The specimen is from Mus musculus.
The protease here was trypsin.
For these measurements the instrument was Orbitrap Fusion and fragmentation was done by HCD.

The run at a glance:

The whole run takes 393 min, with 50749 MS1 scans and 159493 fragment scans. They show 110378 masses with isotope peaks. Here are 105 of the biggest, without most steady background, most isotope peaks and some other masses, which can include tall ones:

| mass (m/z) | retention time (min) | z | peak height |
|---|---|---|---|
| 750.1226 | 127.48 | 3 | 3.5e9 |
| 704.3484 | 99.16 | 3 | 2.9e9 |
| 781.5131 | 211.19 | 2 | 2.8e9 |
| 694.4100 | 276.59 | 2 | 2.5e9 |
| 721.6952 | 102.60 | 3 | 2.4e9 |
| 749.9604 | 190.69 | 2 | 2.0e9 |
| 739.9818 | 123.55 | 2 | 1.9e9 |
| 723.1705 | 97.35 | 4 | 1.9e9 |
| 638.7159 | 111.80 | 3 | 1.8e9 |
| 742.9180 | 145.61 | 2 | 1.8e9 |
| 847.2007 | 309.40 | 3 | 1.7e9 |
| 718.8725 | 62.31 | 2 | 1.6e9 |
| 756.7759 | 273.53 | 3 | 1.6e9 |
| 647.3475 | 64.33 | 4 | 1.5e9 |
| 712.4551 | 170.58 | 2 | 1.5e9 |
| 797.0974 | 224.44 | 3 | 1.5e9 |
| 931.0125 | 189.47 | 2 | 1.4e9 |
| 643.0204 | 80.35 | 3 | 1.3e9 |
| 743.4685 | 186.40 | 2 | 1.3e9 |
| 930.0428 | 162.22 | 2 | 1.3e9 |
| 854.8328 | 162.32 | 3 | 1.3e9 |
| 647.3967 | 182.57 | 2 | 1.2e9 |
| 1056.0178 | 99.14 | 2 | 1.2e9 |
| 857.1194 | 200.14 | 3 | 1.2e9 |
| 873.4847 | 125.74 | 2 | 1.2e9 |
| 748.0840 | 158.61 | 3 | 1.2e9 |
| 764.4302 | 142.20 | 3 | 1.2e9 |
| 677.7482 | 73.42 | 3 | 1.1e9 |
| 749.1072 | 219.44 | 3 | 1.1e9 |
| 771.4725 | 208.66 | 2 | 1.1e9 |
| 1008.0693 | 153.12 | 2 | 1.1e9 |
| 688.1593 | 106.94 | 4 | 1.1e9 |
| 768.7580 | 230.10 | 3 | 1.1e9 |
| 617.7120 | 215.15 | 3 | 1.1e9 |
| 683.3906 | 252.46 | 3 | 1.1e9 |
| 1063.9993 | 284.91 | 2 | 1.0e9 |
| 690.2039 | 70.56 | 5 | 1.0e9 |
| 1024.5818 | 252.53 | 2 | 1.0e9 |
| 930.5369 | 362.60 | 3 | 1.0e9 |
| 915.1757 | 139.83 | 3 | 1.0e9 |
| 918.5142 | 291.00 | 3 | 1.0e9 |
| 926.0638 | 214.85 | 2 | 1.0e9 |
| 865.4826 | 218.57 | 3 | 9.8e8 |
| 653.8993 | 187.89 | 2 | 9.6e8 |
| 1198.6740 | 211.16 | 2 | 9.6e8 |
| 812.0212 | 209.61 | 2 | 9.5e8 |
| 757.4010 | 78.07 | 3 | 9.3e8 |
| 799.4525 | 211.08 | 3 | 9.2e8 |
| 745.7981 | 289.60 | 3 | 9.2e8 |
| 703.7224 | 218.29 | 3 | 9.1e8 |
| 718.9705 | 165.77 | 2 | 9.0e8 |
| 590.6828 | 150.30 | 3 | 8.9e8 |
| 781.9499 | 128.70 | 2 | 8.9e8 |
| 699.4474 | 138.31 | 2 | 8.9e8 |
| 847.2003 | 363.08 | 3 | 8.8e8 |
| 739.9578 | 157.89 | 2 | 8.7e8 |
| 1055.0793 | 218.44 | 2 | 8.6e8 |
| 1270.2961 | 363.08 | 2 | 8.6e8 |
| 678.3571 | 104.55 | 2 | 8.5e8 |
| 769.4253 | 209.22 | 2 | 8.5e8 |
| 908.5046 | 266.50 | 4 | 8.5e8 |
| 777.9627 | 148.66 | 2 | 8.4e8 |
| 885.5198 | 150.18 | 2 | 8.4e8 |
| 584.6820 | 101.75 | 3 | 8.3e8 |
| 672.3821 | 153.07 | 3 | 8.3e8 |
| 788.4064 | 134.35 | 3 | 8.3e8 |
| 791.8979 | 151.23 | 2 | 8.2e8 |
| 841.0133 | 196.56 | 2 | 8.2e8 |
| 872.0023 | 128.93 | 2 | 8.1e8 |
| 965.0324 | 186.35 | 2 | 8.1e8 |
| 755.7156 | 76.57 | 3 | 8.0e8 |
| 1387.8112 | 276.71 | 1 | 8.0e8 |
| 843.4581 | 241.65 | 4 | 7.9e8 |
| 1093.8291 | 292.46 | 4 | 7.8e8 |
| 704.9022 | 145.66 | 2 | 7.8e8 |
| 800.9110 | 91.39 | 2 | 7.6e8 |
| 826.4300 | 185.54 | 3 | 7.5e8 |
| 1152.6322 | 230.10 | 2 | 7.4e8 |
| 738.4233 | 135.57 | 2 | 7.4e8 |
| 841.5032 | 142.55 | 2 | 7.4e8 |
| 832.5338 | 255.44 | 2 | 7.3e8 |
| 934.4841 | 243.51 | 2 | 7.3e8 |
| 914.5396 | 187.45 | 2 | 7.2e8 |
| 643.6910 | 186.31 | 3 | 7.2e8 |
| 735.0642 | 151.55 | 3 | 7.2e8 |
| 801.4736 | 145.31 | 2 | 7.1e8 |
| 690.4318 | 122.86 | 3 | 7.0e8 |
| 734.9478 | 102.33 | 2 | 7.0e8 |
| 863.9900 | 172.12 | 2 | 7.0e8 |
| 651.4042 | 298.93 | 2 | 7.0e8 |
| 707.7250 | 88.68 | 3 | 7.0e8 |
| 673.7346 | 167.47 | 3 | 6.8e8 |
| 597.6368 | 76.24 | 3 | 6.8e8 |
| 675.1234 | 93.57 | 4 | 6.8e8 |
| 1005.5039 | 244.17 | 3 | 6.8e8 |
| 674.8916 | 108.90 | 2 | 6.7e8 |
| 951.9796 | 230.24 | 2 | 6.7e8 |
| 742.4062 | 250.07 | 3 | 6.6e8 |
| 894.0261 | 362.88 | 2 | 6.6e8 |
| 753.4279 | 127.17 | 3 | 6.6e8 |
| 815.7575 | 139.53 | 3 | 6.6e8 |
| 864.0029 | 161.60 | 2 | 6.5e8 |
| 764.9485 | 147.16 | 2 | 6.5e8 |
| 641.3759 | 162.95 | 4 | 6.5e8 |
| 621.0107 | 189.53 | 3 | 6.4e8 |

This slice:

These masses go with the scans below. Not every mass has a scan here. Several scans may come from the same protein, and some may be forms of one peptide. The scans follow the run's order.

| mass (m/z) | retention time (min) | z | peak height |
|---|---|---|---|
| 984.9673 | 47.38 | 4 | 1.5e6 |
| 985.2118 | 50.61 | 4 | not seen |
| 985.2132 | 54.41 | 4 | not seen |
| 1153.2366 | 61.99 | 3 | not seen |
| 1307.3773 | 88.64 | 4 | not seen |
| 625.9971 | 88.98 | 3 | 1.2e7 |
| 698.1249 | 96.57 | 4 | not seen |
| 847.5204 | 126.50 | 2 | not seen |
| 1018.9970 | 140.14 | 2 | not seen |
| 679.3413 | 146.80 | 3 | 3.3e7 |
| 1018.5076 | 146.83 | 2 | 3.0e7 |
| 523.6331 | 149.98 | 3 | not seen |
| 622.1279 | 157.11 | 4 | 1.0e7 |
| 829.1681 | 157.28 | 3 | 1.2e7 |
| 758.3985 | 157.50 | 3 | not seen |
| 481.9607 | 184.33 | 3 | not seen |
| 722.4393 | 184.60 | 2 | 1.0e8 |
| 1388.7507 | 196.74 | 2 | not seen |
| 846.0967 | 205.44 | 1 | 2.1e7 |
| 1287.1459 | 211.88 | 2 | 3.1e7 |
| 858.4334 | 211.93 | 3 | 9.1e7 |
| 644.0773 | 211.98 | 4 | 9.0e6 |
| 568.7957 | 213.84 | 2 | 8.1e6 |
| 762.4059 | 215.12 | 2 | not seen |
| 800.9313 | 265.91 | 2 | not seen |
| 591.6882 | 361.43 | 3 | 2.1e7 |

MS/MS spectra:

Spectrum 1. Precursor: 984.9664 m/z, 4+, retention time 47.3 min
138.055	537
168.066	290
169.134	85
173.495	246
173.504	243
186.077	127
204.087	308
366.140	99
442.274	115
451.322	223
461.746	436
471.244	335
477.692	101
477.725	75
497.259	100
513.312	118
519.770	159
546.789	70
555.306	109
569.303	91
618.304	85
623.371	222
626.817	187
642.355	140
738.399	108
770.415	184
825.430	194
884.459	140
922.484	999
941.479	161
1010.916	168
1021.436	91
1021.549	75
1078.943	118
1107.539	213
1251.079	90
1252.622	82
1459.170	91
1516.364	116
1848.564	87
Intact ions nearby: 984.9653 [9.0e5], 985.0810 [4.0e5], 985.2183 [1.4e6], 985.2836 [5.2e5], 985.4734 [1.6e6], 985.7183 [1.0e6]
Suggested sequence: (+304.21)-HAEQNGPVDGQGDNPGSQAAEHGADTAVPSDGDK(+304.21), confident, 99%
Identified fragments:
  451.32 y1
  623.37 y3
  738.40 y4
  825.43 y5
  922.48 y6
  461.75 y6^2+
  1021.55 y7
  1107.54 y20^2+
  442.27 b1
  513.31 b2
  642.36 b3
  770.42 b4
  884.46 b5
  941.48 b6
  471.24 b6^2+
  519.77 b7^2+
  569.30 b8^2+
  1252.62 b9
  626.82 b9^2+
  1251.08 b22^2+
  618.30 b9-NH3^2+

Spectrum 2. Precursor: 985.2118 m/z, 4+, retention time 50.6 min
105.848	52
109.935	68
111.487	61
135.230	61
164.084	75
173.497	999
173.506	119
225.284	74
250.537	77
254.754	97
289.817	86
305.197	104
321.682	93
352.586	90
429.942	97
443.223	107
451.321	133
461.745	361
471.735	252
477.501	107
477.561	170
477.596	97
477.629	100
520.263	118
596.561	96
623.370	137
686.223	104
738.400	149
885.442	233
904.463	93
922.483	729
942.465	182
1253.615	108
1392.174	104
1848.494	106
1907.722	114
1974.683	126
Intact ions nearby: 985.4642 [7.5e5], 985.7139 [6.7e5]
Against scan 1, the neutral mass is about 0.98 Da heavier. Shared peaks include scan 1's y1, y3, y4, y6 and y6^2+. Shifted by that mass, divided by the ion's charge: that scan's b5 to 885.44, b6 to 942.47, b6^2+ to 471.74, b7^2+ to 520.26, b9 to 1253.62.
Suggested sequence: (+304.21)-HAEQN(+0.98)GPVDGQGDNPGSQAAEHGADTAVPSDGDK(+304.21), probable, 85%
Identified fragments:
  451.32 y1
  623.37 y3
  738.40 y4
  922.48 y6
  461.75 y6^2+
  321.68 b3^2+
  885.44 b5
  443.22 b5^2+
  942.47 b6
  471.74 b6^2+
  520.26 b7^2+
  1253.62 b9
  904.46 y6-H2O

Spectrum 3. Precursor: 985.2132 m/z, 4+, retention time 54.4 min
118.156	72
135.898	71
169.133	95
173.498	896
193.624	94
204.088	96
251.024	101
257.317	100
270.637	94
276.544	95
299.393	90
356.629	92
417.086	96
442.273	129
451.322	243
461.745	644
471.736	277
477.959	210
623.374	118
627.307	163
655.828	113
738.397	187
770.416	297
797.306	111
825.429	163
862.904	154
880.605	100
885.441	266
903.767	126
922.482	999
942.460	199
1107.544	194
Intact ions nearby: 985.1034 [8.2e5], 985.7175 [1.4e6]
The same precursor as scan 2, but 4 min later. Shared peaks include scan 2's b5, b6, b6^2+, y1, y3, y4, y6 and y6^2+.
Suggested sequence: (+304.21)-HAEQN(+0.98)GPVDGQGDNPGSQAAEHGADTAVPSDGDK(+304.21), probable, 90%
Identified fragments:
  451.32 y1
  623.37 y3
  738.40 y4
  825.43 y5
  922.48 y6
  461.75 y6^2+
  1107.54 y20^2+
  442.27 b1
  770.42 b4
  885.44 b5
  942.46 b6
  471.74 b6^2+
  627.31 b9^2+
  655.83 b10^2+
  862.90 b14^2+

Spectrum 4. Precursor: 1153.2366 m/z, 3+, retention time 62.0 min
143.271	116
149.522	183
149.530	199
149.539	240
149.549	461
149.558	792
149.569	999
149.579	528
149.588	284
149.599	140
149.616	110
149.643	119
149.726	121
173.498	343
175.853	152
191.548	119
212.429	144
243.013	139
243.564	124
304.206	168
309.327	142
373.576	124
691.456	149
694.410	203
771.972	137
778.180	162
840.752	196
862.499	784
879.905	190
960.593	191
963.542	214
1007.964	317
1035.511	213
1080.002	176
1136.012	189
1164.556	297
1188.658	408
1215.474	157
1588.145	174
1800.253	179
Suggested sequence: (+304.21)-MQVDQEEPHTEEQQQQPQTPAENK(+304.21), probable, 90%
Identified fragments:
  694.41 y3
  862.50 y5
  963.54 y6
  1188.66 y8
  1035.51 b6
  1164.56 b7

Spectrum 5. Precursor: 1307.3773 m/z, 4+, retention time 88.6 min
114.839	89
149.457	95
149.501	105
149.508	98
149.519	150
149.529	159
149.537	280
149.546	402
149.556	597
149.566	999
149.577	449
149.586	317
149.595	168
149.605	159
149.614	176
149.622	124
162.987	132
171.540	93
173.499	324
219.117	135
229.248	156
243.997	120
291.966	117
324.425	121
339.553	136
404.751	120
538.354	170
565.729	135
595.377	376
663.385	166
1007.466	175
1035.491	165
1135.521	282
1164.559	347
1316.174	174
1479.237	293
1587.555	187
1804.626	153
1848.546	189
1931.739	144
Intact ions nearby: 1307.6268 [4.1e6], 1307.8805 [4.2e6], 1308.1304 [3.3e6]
Suggested sequence: (+304.21)-MQVDQEEPHTEEQQQQPQTPAENK(+304.21)AESEEMETSQAGSK(+304.21), possible, 60%
Identified fragments:
  538.35 y2
  595.38 y3
  1316.17 y19^2+
  1479.24 y22^2+
  663.39 b3
  1164.56 b7
  1007.47 b14^2+
  1135.52 b16^2+

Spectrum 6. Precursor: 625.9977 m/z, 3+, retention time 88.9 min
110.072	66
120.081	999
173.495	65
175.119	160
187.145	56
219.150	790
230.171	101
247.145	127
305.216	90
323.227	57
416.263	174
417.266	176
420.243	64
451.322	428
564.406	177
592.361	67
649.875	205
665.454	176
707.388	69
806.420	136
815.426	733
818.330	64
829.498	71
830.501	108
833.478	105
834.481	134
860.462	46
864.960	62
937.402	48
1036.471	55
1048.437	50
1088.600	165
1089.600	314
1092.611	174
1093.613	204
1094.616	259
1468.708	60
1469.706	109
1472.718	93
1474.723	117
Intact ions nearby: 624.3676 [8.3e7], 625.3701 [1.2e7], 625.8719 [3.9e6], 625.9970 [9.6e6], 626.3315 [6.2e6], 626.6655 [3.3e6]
Suggested sequence: FVSEDDRNTFTLK(+304.21), confident, 99%
Identified fragments:
  451.32 y1
  564.41 y2
  665.45 y3
  592.36 y7^2+
  649.88 y8^2+
  707.39 y9^2+
  815.43 y11^2+
  864.96 y12^2+
  247.15 b2
  806.42 y11-H2O^2+
  219.15 a2
  120.08 imm. F
  305.22 intact tag

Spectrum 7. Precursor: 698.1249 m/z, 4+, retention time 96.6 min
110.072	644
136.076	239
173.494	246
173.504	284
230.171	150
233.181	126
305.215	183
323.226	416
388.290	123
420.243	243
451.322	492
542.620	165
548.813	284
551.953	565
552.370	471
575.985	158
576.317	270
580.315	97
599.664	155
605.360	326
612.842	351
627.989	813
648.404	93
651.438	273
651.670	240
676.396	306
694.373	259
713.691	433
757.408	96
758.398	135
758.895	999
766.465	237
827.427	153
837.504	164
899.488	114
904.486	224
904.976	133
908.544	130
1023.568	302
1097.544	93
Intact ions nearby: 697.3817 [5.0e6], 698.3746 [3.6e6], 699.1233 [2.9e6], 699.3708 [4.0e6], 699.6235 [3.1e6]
Suggested sequence: (+304.21)-N(+0.98)K(+304.21)EDQYEHLDAADVTK(+304.21), confident, 99%
Identified fragments:
  451.32 y1
  552.37 y2
  651.44 y3
  766.47 y4
  837.50 y5
  908.54 y6
  1023.57 y7
  420.24 b1
  548.81 b4^2+
  612.84 b5^2+
  694.37 b6^2+
  758.90 b7^2+
  827.43 b8^2+
  551.95 b8^3+
  627.99 b10^3+
  651.67 b11^3+
  713.69 b13^3+
  110.07 imm. H
  136.08 imm. Y
  305.22 intact tag

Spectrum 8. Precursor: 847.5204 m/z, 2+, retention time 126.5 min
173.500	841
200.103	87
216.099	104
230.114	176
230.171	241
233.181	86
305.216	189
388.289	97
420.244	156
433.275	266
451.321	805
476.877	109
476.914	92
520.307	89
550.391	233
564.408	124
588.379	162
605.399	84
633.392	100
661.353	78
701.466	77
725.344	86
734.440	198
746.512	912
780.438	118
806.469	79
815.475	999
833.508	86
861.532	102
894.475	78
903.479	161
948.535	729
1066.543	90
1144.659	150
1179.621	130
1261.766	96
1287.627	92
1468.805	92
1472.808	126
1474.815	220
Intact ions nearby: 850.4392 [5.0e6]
Suggested sequence: (+304.21)-QSLTVDPVVK(+304.21), confident, 99%
Identified fragments:
  451.32 y1
  550.39 y2
  746.51 y4
  861.53 y5
  1261.77 y9
  433.28 b1
  520.31 b2
  633.39 b3
  734.44 b4
  833.51 b5
  948.54 b6
  1144.66 b8
  605.40 a3
  305.22 intact tag

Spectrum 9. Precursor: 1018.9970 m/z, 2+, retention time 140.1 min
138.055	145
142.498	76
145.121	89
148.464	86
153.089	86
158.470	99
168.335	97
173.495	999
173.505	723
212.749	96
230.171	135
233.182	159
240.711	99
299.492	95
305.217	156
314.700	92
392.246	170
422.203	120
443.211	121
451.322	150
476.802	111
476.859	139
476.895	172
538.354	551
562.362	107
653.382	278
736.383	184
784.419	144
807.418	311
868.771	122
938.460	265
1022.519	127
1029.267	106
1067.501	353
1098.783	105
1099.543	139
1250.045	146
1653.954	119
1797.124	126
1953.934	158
Suggested sequence: (+304.21)-STNEAMEWMN(+0.98)SK(+304.21), confident, 99%
Identified fragments:
  451.32 y1
  538.35 y2
  653.38 y3
  784.42 y4
  1099.54 y6
  392.25 b1
  736.38 b4
  807.42 b5
  938.46 b6
  1067.50 b7
  305.22 intact tag

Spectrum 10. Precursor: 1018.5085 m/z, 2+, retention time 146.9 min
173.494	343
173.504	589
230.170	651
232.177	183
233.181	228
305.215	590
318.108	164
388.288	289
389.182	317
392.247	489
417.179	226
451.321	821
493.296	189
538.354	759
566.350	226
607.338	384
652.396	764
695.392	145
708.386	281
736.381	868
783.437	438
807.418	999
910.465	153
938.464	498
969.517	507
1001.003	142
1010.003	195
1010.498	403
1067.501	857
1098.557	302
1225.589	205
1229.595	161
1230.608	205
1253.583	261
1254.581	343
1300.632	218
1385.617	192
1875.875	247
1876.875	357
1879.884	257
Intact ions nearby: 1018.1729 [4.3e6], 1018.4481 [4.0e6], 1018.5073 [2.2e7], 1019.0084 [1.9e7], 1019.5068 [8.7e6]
Compared with scan 9, the neutral mass is about 0.98 Da lighter. Shared peaks include that scan's b1, b4, b5, b6, b7, y1 and y2. Shifted by that mass: scan 9's y3 to 652.40, y4 to 783.44, y6 to 1098.56.
Suggested sequence: (+304.21)-STNEAMEWMNSK(+304.21), confident, 99%
Identified fragments:
  451.32 y1
  538.35 y2
  652.40 y3
  783.44 y4
  969.52 y5
  1098.56 y6
  1229.60 y7
  1300.63 y8
  392.25 b1
  493.30 b2
  607.34 b3
  736.38 b4
  807.42 b5
  938.46 b6
  1067.50 b7
  1253.58 b8
  708.39 a4
  910.47 a6
  1225.59 a8
  1010.00 p-NH3^2+
  305.22 intact tag
  1010.50 p-NH3^2+ iso1
  1230.61 y7 iso1
  1254.58 b8 iso1

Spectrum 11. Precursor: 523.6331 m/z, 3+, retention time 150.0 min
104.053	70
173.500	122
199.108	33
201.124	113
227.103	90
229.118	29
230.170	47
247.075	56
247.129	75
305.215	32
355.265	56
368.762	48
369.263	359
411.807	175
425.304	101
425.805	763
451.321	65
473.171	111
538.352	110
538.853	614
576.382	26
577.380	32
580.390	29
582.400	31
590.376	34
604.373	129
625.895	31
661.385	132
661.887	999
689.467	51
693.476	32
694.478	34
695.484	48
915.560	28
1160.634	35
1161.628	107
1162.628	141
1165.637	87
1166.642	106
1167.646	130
Suggested sequence: (+304.21)-K(+304.21)LPEMDID, confident, 99%
Identified fragments:
  247.13 y2
  369.26 b1^2+
  425.81 b2^2+
  538.85 b4^2+
  604.37 b5^2+
  661.89 b6^2+
  229.12 y2-H2O
  199.11 int. PE-CO
  227.10 int. PE
  247.08 int. MD
  473.17 int. PEMD
  104.05 imm. M
  305.22 intact tag

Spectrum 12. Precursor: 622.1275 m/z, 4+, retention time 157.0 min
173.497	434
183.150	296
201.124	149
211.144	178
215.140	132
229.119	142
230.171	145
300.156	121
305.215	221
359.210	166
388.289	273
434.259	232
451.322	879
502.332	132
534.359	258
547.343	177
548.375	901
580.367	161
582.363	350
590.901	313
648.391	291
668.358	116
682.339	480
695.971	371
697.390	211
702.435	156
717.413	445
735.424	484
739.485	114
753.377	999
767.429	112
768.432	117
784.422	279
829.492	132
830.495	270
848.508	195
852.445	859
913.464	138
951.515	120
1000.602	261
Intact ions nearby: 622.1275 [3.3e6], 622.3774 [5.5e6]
Suggested sequence: (+304.21)-ELTSIC(+57.02)SPIISK(+304.21)PK(+304.21), confident, 99%
Identified fragments:
  451.32 y1
  548.38 y2
  534.36 y4^2+
  590.90 y5^2+
  695.97 y7^2+
  739.49 y8^2+
  434.26 b1
  547.34 b2
  648.39 b3
  735.42 b4
  848.51 b5
  717.41 b4-H2O
  830.50 b5-H2O
  183.15 int. PI-CO
  201.12 int. SI
  211.14 int. PI
  215.14 int. LT
  305.22 intact tag

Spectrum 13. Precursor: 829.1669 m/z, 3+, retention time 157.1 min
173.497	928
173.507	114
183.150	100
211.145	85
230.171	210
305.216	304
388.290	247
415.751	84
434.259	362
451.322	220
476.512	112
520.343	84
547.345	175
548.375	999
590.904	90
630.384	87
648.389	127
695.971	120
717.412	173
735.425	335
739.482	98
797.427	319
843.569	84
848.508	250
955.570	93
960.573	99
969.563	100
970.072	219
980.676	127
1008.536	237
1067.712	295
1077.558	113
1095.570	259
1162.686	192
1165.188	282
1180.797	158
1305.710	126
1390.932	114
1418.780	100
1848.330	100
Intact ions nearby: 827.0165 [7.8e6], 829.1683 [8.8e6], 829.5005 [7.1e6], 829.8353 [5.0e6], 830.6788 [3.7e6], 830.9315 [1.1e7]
The same neutral mass as scan 12, at another charge and at about the same time. Shared peaks include that scan's b3, b4, b5, y1, y2, y5^2+, y7^2+ and y8^2+.
Suggested sequence: (+304.21)-ELTSIC(+57.02)SPIISK(+304.21)PK(+304.21), confident, 99%
Identified fragments:
  451.32 y1
  548.38 y2
  980.68 y3
  1067.71 y4
  1180.80 y5
  590.90 y5^2+
  1390.93 y7
  695.97 y7^2+
  739.48 y8^2+
  434.26 b1
  547.35 b2
  648.39 b3
  735.43 b4
  848.51 b5
  1008.54 b6
  1095.57 b7
  1305.71 b9
  1418.78 b10
  969.56 b12^2+
  630.38 b3-H2O
  717.41 b4-H2O
  1077.56 b7-H2O
  960.57 b12-H2O^2+
  183.15 int. PI-CO
  211.15 int. PI
  520.34 int. SK(+304.21)
  843.57 int. PIISK(+304.21)
  305.22 intact tag
  970.07 b12^2+ iso1

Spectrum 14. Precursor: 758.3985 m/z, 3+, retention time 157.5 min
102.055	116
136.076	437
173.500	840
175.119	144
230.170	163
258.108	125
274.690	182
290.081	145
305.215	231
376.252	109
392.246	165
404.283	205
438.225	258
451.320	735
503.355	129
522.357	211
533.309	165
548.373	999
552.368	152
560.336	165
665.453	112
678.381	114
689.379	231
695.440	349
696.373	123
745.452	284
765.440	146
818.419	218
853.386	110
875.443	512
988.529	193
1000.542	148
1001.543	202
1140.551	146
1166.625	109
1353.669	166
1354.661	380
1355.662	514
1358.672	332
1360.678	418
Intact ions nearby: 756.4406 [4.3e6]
Suggested sequence: (+304.21)-SPAEEGLSDC(+57.02)EVFPK(+304.21), probable, 90%
Identified fragments:
  451.32 y1
  548.37 y2
  274.69 y2^2+
  695.44 y3
  392.25 b1
  560.34 b3
  689.38 b4
  818.42 b5
  875.44 b6
  988.53 b7
  102.06 imm. E
  305.22 intact tag

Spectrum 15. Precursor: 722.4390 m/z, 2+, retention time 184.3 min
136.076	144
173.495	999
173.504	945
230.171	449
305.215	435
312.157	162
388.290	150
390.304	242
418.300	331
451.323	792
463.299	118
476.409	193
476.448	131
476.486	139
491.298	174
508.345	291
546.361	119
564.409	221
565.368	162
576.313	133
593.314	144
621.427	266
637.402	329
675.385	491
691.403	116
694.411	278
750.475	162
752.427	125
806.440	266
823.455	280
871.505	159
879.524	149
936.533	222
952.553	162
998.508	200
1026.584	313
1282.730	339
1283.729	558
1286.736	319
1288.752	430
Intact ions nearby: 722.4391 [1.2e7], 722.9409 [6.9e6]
Suggested sequence: (+304.21)-LFEELGK(+304.21), confident, 99%
Identified fragments:
  451.32 y1
  508.35 y2
  621.43 y3
  750.48 y4
  879.52 y5
  1026.58 y6
  418.30 b1
  565.37 b2
  694.41 b3
  823.46 b4
  936.53 b5
  390.30 a1
  305.22 intact tag

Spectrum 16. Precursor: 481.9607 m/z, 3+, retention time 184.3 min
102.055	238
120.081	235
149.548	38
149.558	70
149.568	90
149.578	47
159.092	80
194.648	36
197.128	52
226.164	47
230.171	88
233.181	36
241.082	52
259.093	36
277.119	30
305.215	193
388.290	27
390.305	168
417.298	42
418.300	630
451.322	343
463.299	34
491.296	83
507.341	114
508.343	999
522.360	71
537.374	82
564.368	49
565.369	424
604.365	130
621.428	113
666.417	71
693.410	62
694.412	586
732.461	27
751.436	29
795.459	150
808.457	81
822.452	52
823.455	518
Same neutral mass as scan 15, in a different charge state and at about the same time. Recurring here: scan 15's b1, b2, b3, b4, y1, y2 and y3.
Suggested sequence: (+304.21)-LFEELGK(+304.21), confident, 98%
Identified fragments:
  451.32 y1
  226.16 y1^2+
  508.34 y2
  621.43 y3
  418.30 b1
  565.37 b2
  694.41 b3
  823.46 b4
  732.46 y4-H2O
  390.31 a1
  537.37 a2
  666.42 a3
  795.46 a4
  241.08 int. EE-H2O
  259.09 int. EE
  277.12 int. FE
  102.06 imm. E
  120.08 imm. F
  305.22 intact tag

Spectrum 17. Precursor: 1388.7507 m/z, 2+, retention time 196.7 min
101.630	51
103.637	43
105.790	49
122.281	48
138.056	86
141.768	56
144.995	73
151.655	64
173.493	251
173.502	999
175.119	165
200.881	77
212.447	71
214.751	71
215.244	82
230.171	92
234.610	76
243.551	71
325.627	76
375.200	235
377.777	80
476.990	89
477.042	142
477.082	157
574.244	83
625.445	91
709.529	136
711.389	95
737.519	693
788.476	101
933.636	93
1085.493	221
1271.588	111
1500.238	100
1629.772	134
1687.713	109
Suggested sequence: (+304.21)-K(+304.21)PVVDC(+57.02)VVSVPSFYTDAER, probable, 90%
Identified fragments:
  175.12 y1
  375.20 y3
  1085.49 y9
  1271.59 y11
  1629.77 y14
  737.52 b1
  933.64 b3
  574.24 y5-NH3
  709.53 a1

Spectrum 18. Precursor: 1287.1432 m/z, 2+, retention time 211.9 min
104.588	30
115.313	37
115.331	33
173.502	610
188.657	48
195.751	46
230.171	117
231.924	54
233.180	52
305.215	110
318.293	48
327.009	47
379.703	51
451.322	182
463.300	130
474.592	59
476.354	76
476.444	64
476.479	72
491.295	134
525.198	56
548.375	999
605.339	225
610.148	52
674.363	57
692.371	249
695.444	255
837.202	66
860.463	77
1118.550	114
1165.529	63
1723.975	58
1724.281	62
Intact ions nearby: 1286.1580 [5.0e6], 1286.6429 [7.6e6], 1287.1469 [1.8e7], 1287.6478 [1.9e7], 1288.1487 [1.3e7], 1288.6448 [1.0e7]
Against scan 14, the neutral mass is about 300.10 Da heavier. Recurring here: scan 14's y1, y2 and y3.
Suggested sequence: (+304.21)-WNSPAEEGLSDC(+57.02)EVFPK(+304.21), confident, 99%
Identified fragments:
  451.32 y1
  548.38 y2
  695.44 y3
  491.30 b1
  605.34 b2
  692.37 b3
  860.46 b5
  1118.55 b7
  674.36 b3-H2O
  463.30 a1
  305.22 intact tag

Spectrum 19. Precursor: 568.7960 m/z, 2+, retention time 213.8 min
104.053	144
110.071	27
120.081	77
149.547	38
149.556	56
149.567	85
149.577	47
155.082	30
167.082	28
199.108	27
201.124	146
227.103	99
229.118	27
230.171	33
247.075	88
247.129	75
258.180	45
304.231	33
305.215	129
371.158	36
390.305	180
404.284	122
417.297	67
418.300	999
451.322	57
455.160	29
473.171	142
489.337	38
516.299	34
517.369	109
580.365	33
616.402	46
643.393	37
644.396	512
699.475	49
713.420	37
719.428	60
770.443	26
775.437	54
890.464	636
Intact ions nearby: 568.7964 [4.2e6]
Suggested sequence: (+304.21)-LPEMDID, likely, 80%
Identified fragments:
  247.13 y2
  418.30 b1
  644.40 b3
  775.44 b4
  890.46 b5
  229.12 y2-H2O
  390.31 a1
  616.40 a3
  199.11 int. PE-CO
  227.10 int. PE
  247.08 int. MD
  473.17 int. PEMD
  104.05 imm. M
  305.22 intact tag

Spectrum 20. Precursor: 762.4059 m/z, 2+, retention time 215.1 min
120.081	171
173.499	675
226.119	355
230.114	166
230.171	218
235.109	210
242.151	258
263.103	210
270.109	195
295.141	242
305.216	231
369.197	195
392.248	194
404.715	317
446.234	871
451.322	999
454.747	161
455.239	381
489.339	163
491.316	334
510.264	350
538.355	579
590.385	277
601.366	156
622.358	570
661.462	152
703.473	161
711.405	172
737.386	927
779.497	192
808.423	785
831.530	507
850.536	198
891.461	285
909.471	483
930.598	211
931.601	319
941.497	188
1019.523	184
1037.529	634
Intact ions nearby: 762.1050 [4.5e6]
Suggested sequence: (+304.21)-SVMDATQIAGLN, confident, 99%
Identified fragments:
  392.25 b1
  491.32 b2
  622.36 b3
  737.39 b4
  808.42 b5
  909.47 b6
  1037.53 b7
  891.46 b6-H2O
  1019.52 b7-H2O
  242.15 int. IAG
  305.22 intact tag

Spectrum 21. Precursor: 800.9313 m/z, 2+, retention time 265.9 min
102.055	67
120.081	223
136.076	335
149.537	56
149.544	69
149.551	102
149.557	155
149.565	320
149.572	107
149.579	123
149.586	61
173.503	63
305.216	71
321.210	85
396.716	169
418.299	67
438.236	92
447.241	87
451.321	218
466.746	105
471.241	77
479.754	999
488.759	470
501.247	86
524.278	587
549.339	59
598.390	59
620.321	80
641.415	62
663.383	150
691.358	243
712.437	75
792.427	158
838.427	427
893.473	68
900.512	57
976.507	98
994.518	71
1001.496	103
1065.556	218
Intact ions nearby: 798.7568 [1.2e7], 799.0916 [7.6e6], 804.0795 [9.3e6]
Suggested sequence: (+304.21)-LMNETTAVALAY, confident, 99%
Identified fragments:
  418.30 b1
  549.34 b2
  663.38 b3
  792.43 b4
  893.47 b5
  994.52 b6
  1065.56 b7
  976.51 b6-H2O
  102.06 imm. E
  136.08 imm. Y
  305.22 intact tag

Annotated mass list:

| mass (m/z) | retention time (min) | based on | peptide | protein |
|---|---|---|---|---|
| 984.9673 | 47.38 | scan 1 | (+304.21)-HAEQNGPVDGQGDNPGSQAAEHGADTAVPSDGDK(+304.21) | Hspa4 |
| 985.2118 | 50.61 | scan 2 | (+304.21)-HAEQN(+0.98)GPVDGQGDNPGSQAAEHGADTAVPSDGDK(+304.21) | Hspa4 |
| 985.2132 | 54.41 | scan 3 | (+304.21)-HAEQN(+0.98)GPVDGQGDNPGSQAAEHGADTAVPSDGDK(+304.21) | Hspa4 |
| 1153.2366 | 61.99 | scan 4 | (+304.21)-MQVDQEEPHTEEQQQQPQTPAENK(+304.21) | Hspa4 |
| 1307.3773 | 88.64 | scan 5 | (+304.21)-MQVDQEEPHTEEQQQQPQTPAENK(+304.21)AESEEMETSQAGSK(+304.21) (uncertain) | Hspa4, if the peptide is right |
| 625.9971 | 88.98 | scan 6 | FVSEDDRNTFTLK(+304.21) | Hspa4 |
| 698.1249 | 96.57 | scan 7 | (+304.21)-N(+0.98)K(+304.21)EDQYEHLDAADVTK(+304.21) | Hspa4 |
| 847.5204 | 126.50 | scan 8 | (+304.21)-QSLTVDPVVK(+304.21) | Hspa4 |
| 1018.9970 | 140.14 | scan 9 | (+304.21)-STNEAMEWMN(+0.98)SK(+304.21) | Hspa4 |
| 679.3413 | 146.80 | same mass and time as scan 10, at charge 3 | (+304.21)-STNEAMEWMNSK(+304.21) | Hspa4 |
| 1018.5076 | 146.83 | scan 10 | (+304.21)-STNEAMEWMNSK(+304.21) | Hspa4 |
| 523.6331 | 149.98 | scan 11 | (+304.21)-K(+304.21)LPEMDID | Hspa4 |
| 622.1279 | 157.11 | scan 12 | (+304.21)-ELTSIC(+57.02)SPIISK(+304.21)PK(+304.21) | Hspa4 |
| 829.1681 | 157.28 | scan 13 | (+304.21)-ELTSIC(+57.02)SPIISK(+304.21)PK(+304.21) | Hspa4 |
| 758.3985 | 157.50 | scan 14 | (+304.21)-SPAEEGLSDC(+57.02)EVFPK(+304.21) | Hspa4 |
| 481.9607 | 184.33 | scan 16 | (+304.21)-LFEELGK(+304.21) | Hspa4 (or a close relative) |
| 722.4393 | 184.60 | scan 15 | (+304.21)-LFEELGK(+304.21) | Hspa4 (or a close relative) |
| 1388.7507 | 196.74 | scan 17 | (+304.21)-K(+304.21)PVVDC(+57.02)VVSVPSFYTDAER | Hspa4 |
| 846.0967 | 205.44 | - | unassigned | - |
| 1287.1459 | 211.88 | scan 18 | (+304.21)-WNSPAEEGLSDC(+57.02)EVFPK(+304.21) | Hspa4 |
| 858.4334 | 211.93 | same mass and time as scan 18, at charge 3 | (+304.21)-WNSPAEEGLSDC(+57.02)EVFPK(+304.21) | Hspa4 |
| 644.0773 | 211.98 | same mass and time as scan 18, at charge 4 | (+304.21)-WNSPAEEGLSDC(+57.02)EVFPK(+304.21) | Hspa4 |
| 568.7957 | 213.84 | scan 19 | (+304.21)-LPEMDID (uncertain) | Hspa4, if the peptide is right |
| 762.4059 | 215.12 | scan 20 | (+304.21)-SVMDATQIAGLN | Hspa4 |
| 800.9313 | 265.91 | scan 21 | (+304.21)-LMNETTAVALAY | Hspa4 (or a close relative) |
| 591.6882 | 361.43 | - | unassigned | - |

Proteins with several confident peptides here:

- Scans 1, 2, 3, 4, 6, 7, 8, 9, 10, 11, 12, 13, 14, 15, 16, 17, 18, 20 and 21: 14 peptides of Heat shock 70 kDa protein 4 (Hspa4, Q61316). These scans cover residues 135-153, 155-166, 170-181, 406-422, 522-545, 640-652, 699-705, 719-734, 738-749, 756-765, 775-788 and 800-841 of its 841 residues. 2 of the peptides could also come from a close relative. Scans 5 and 19 may belong here too.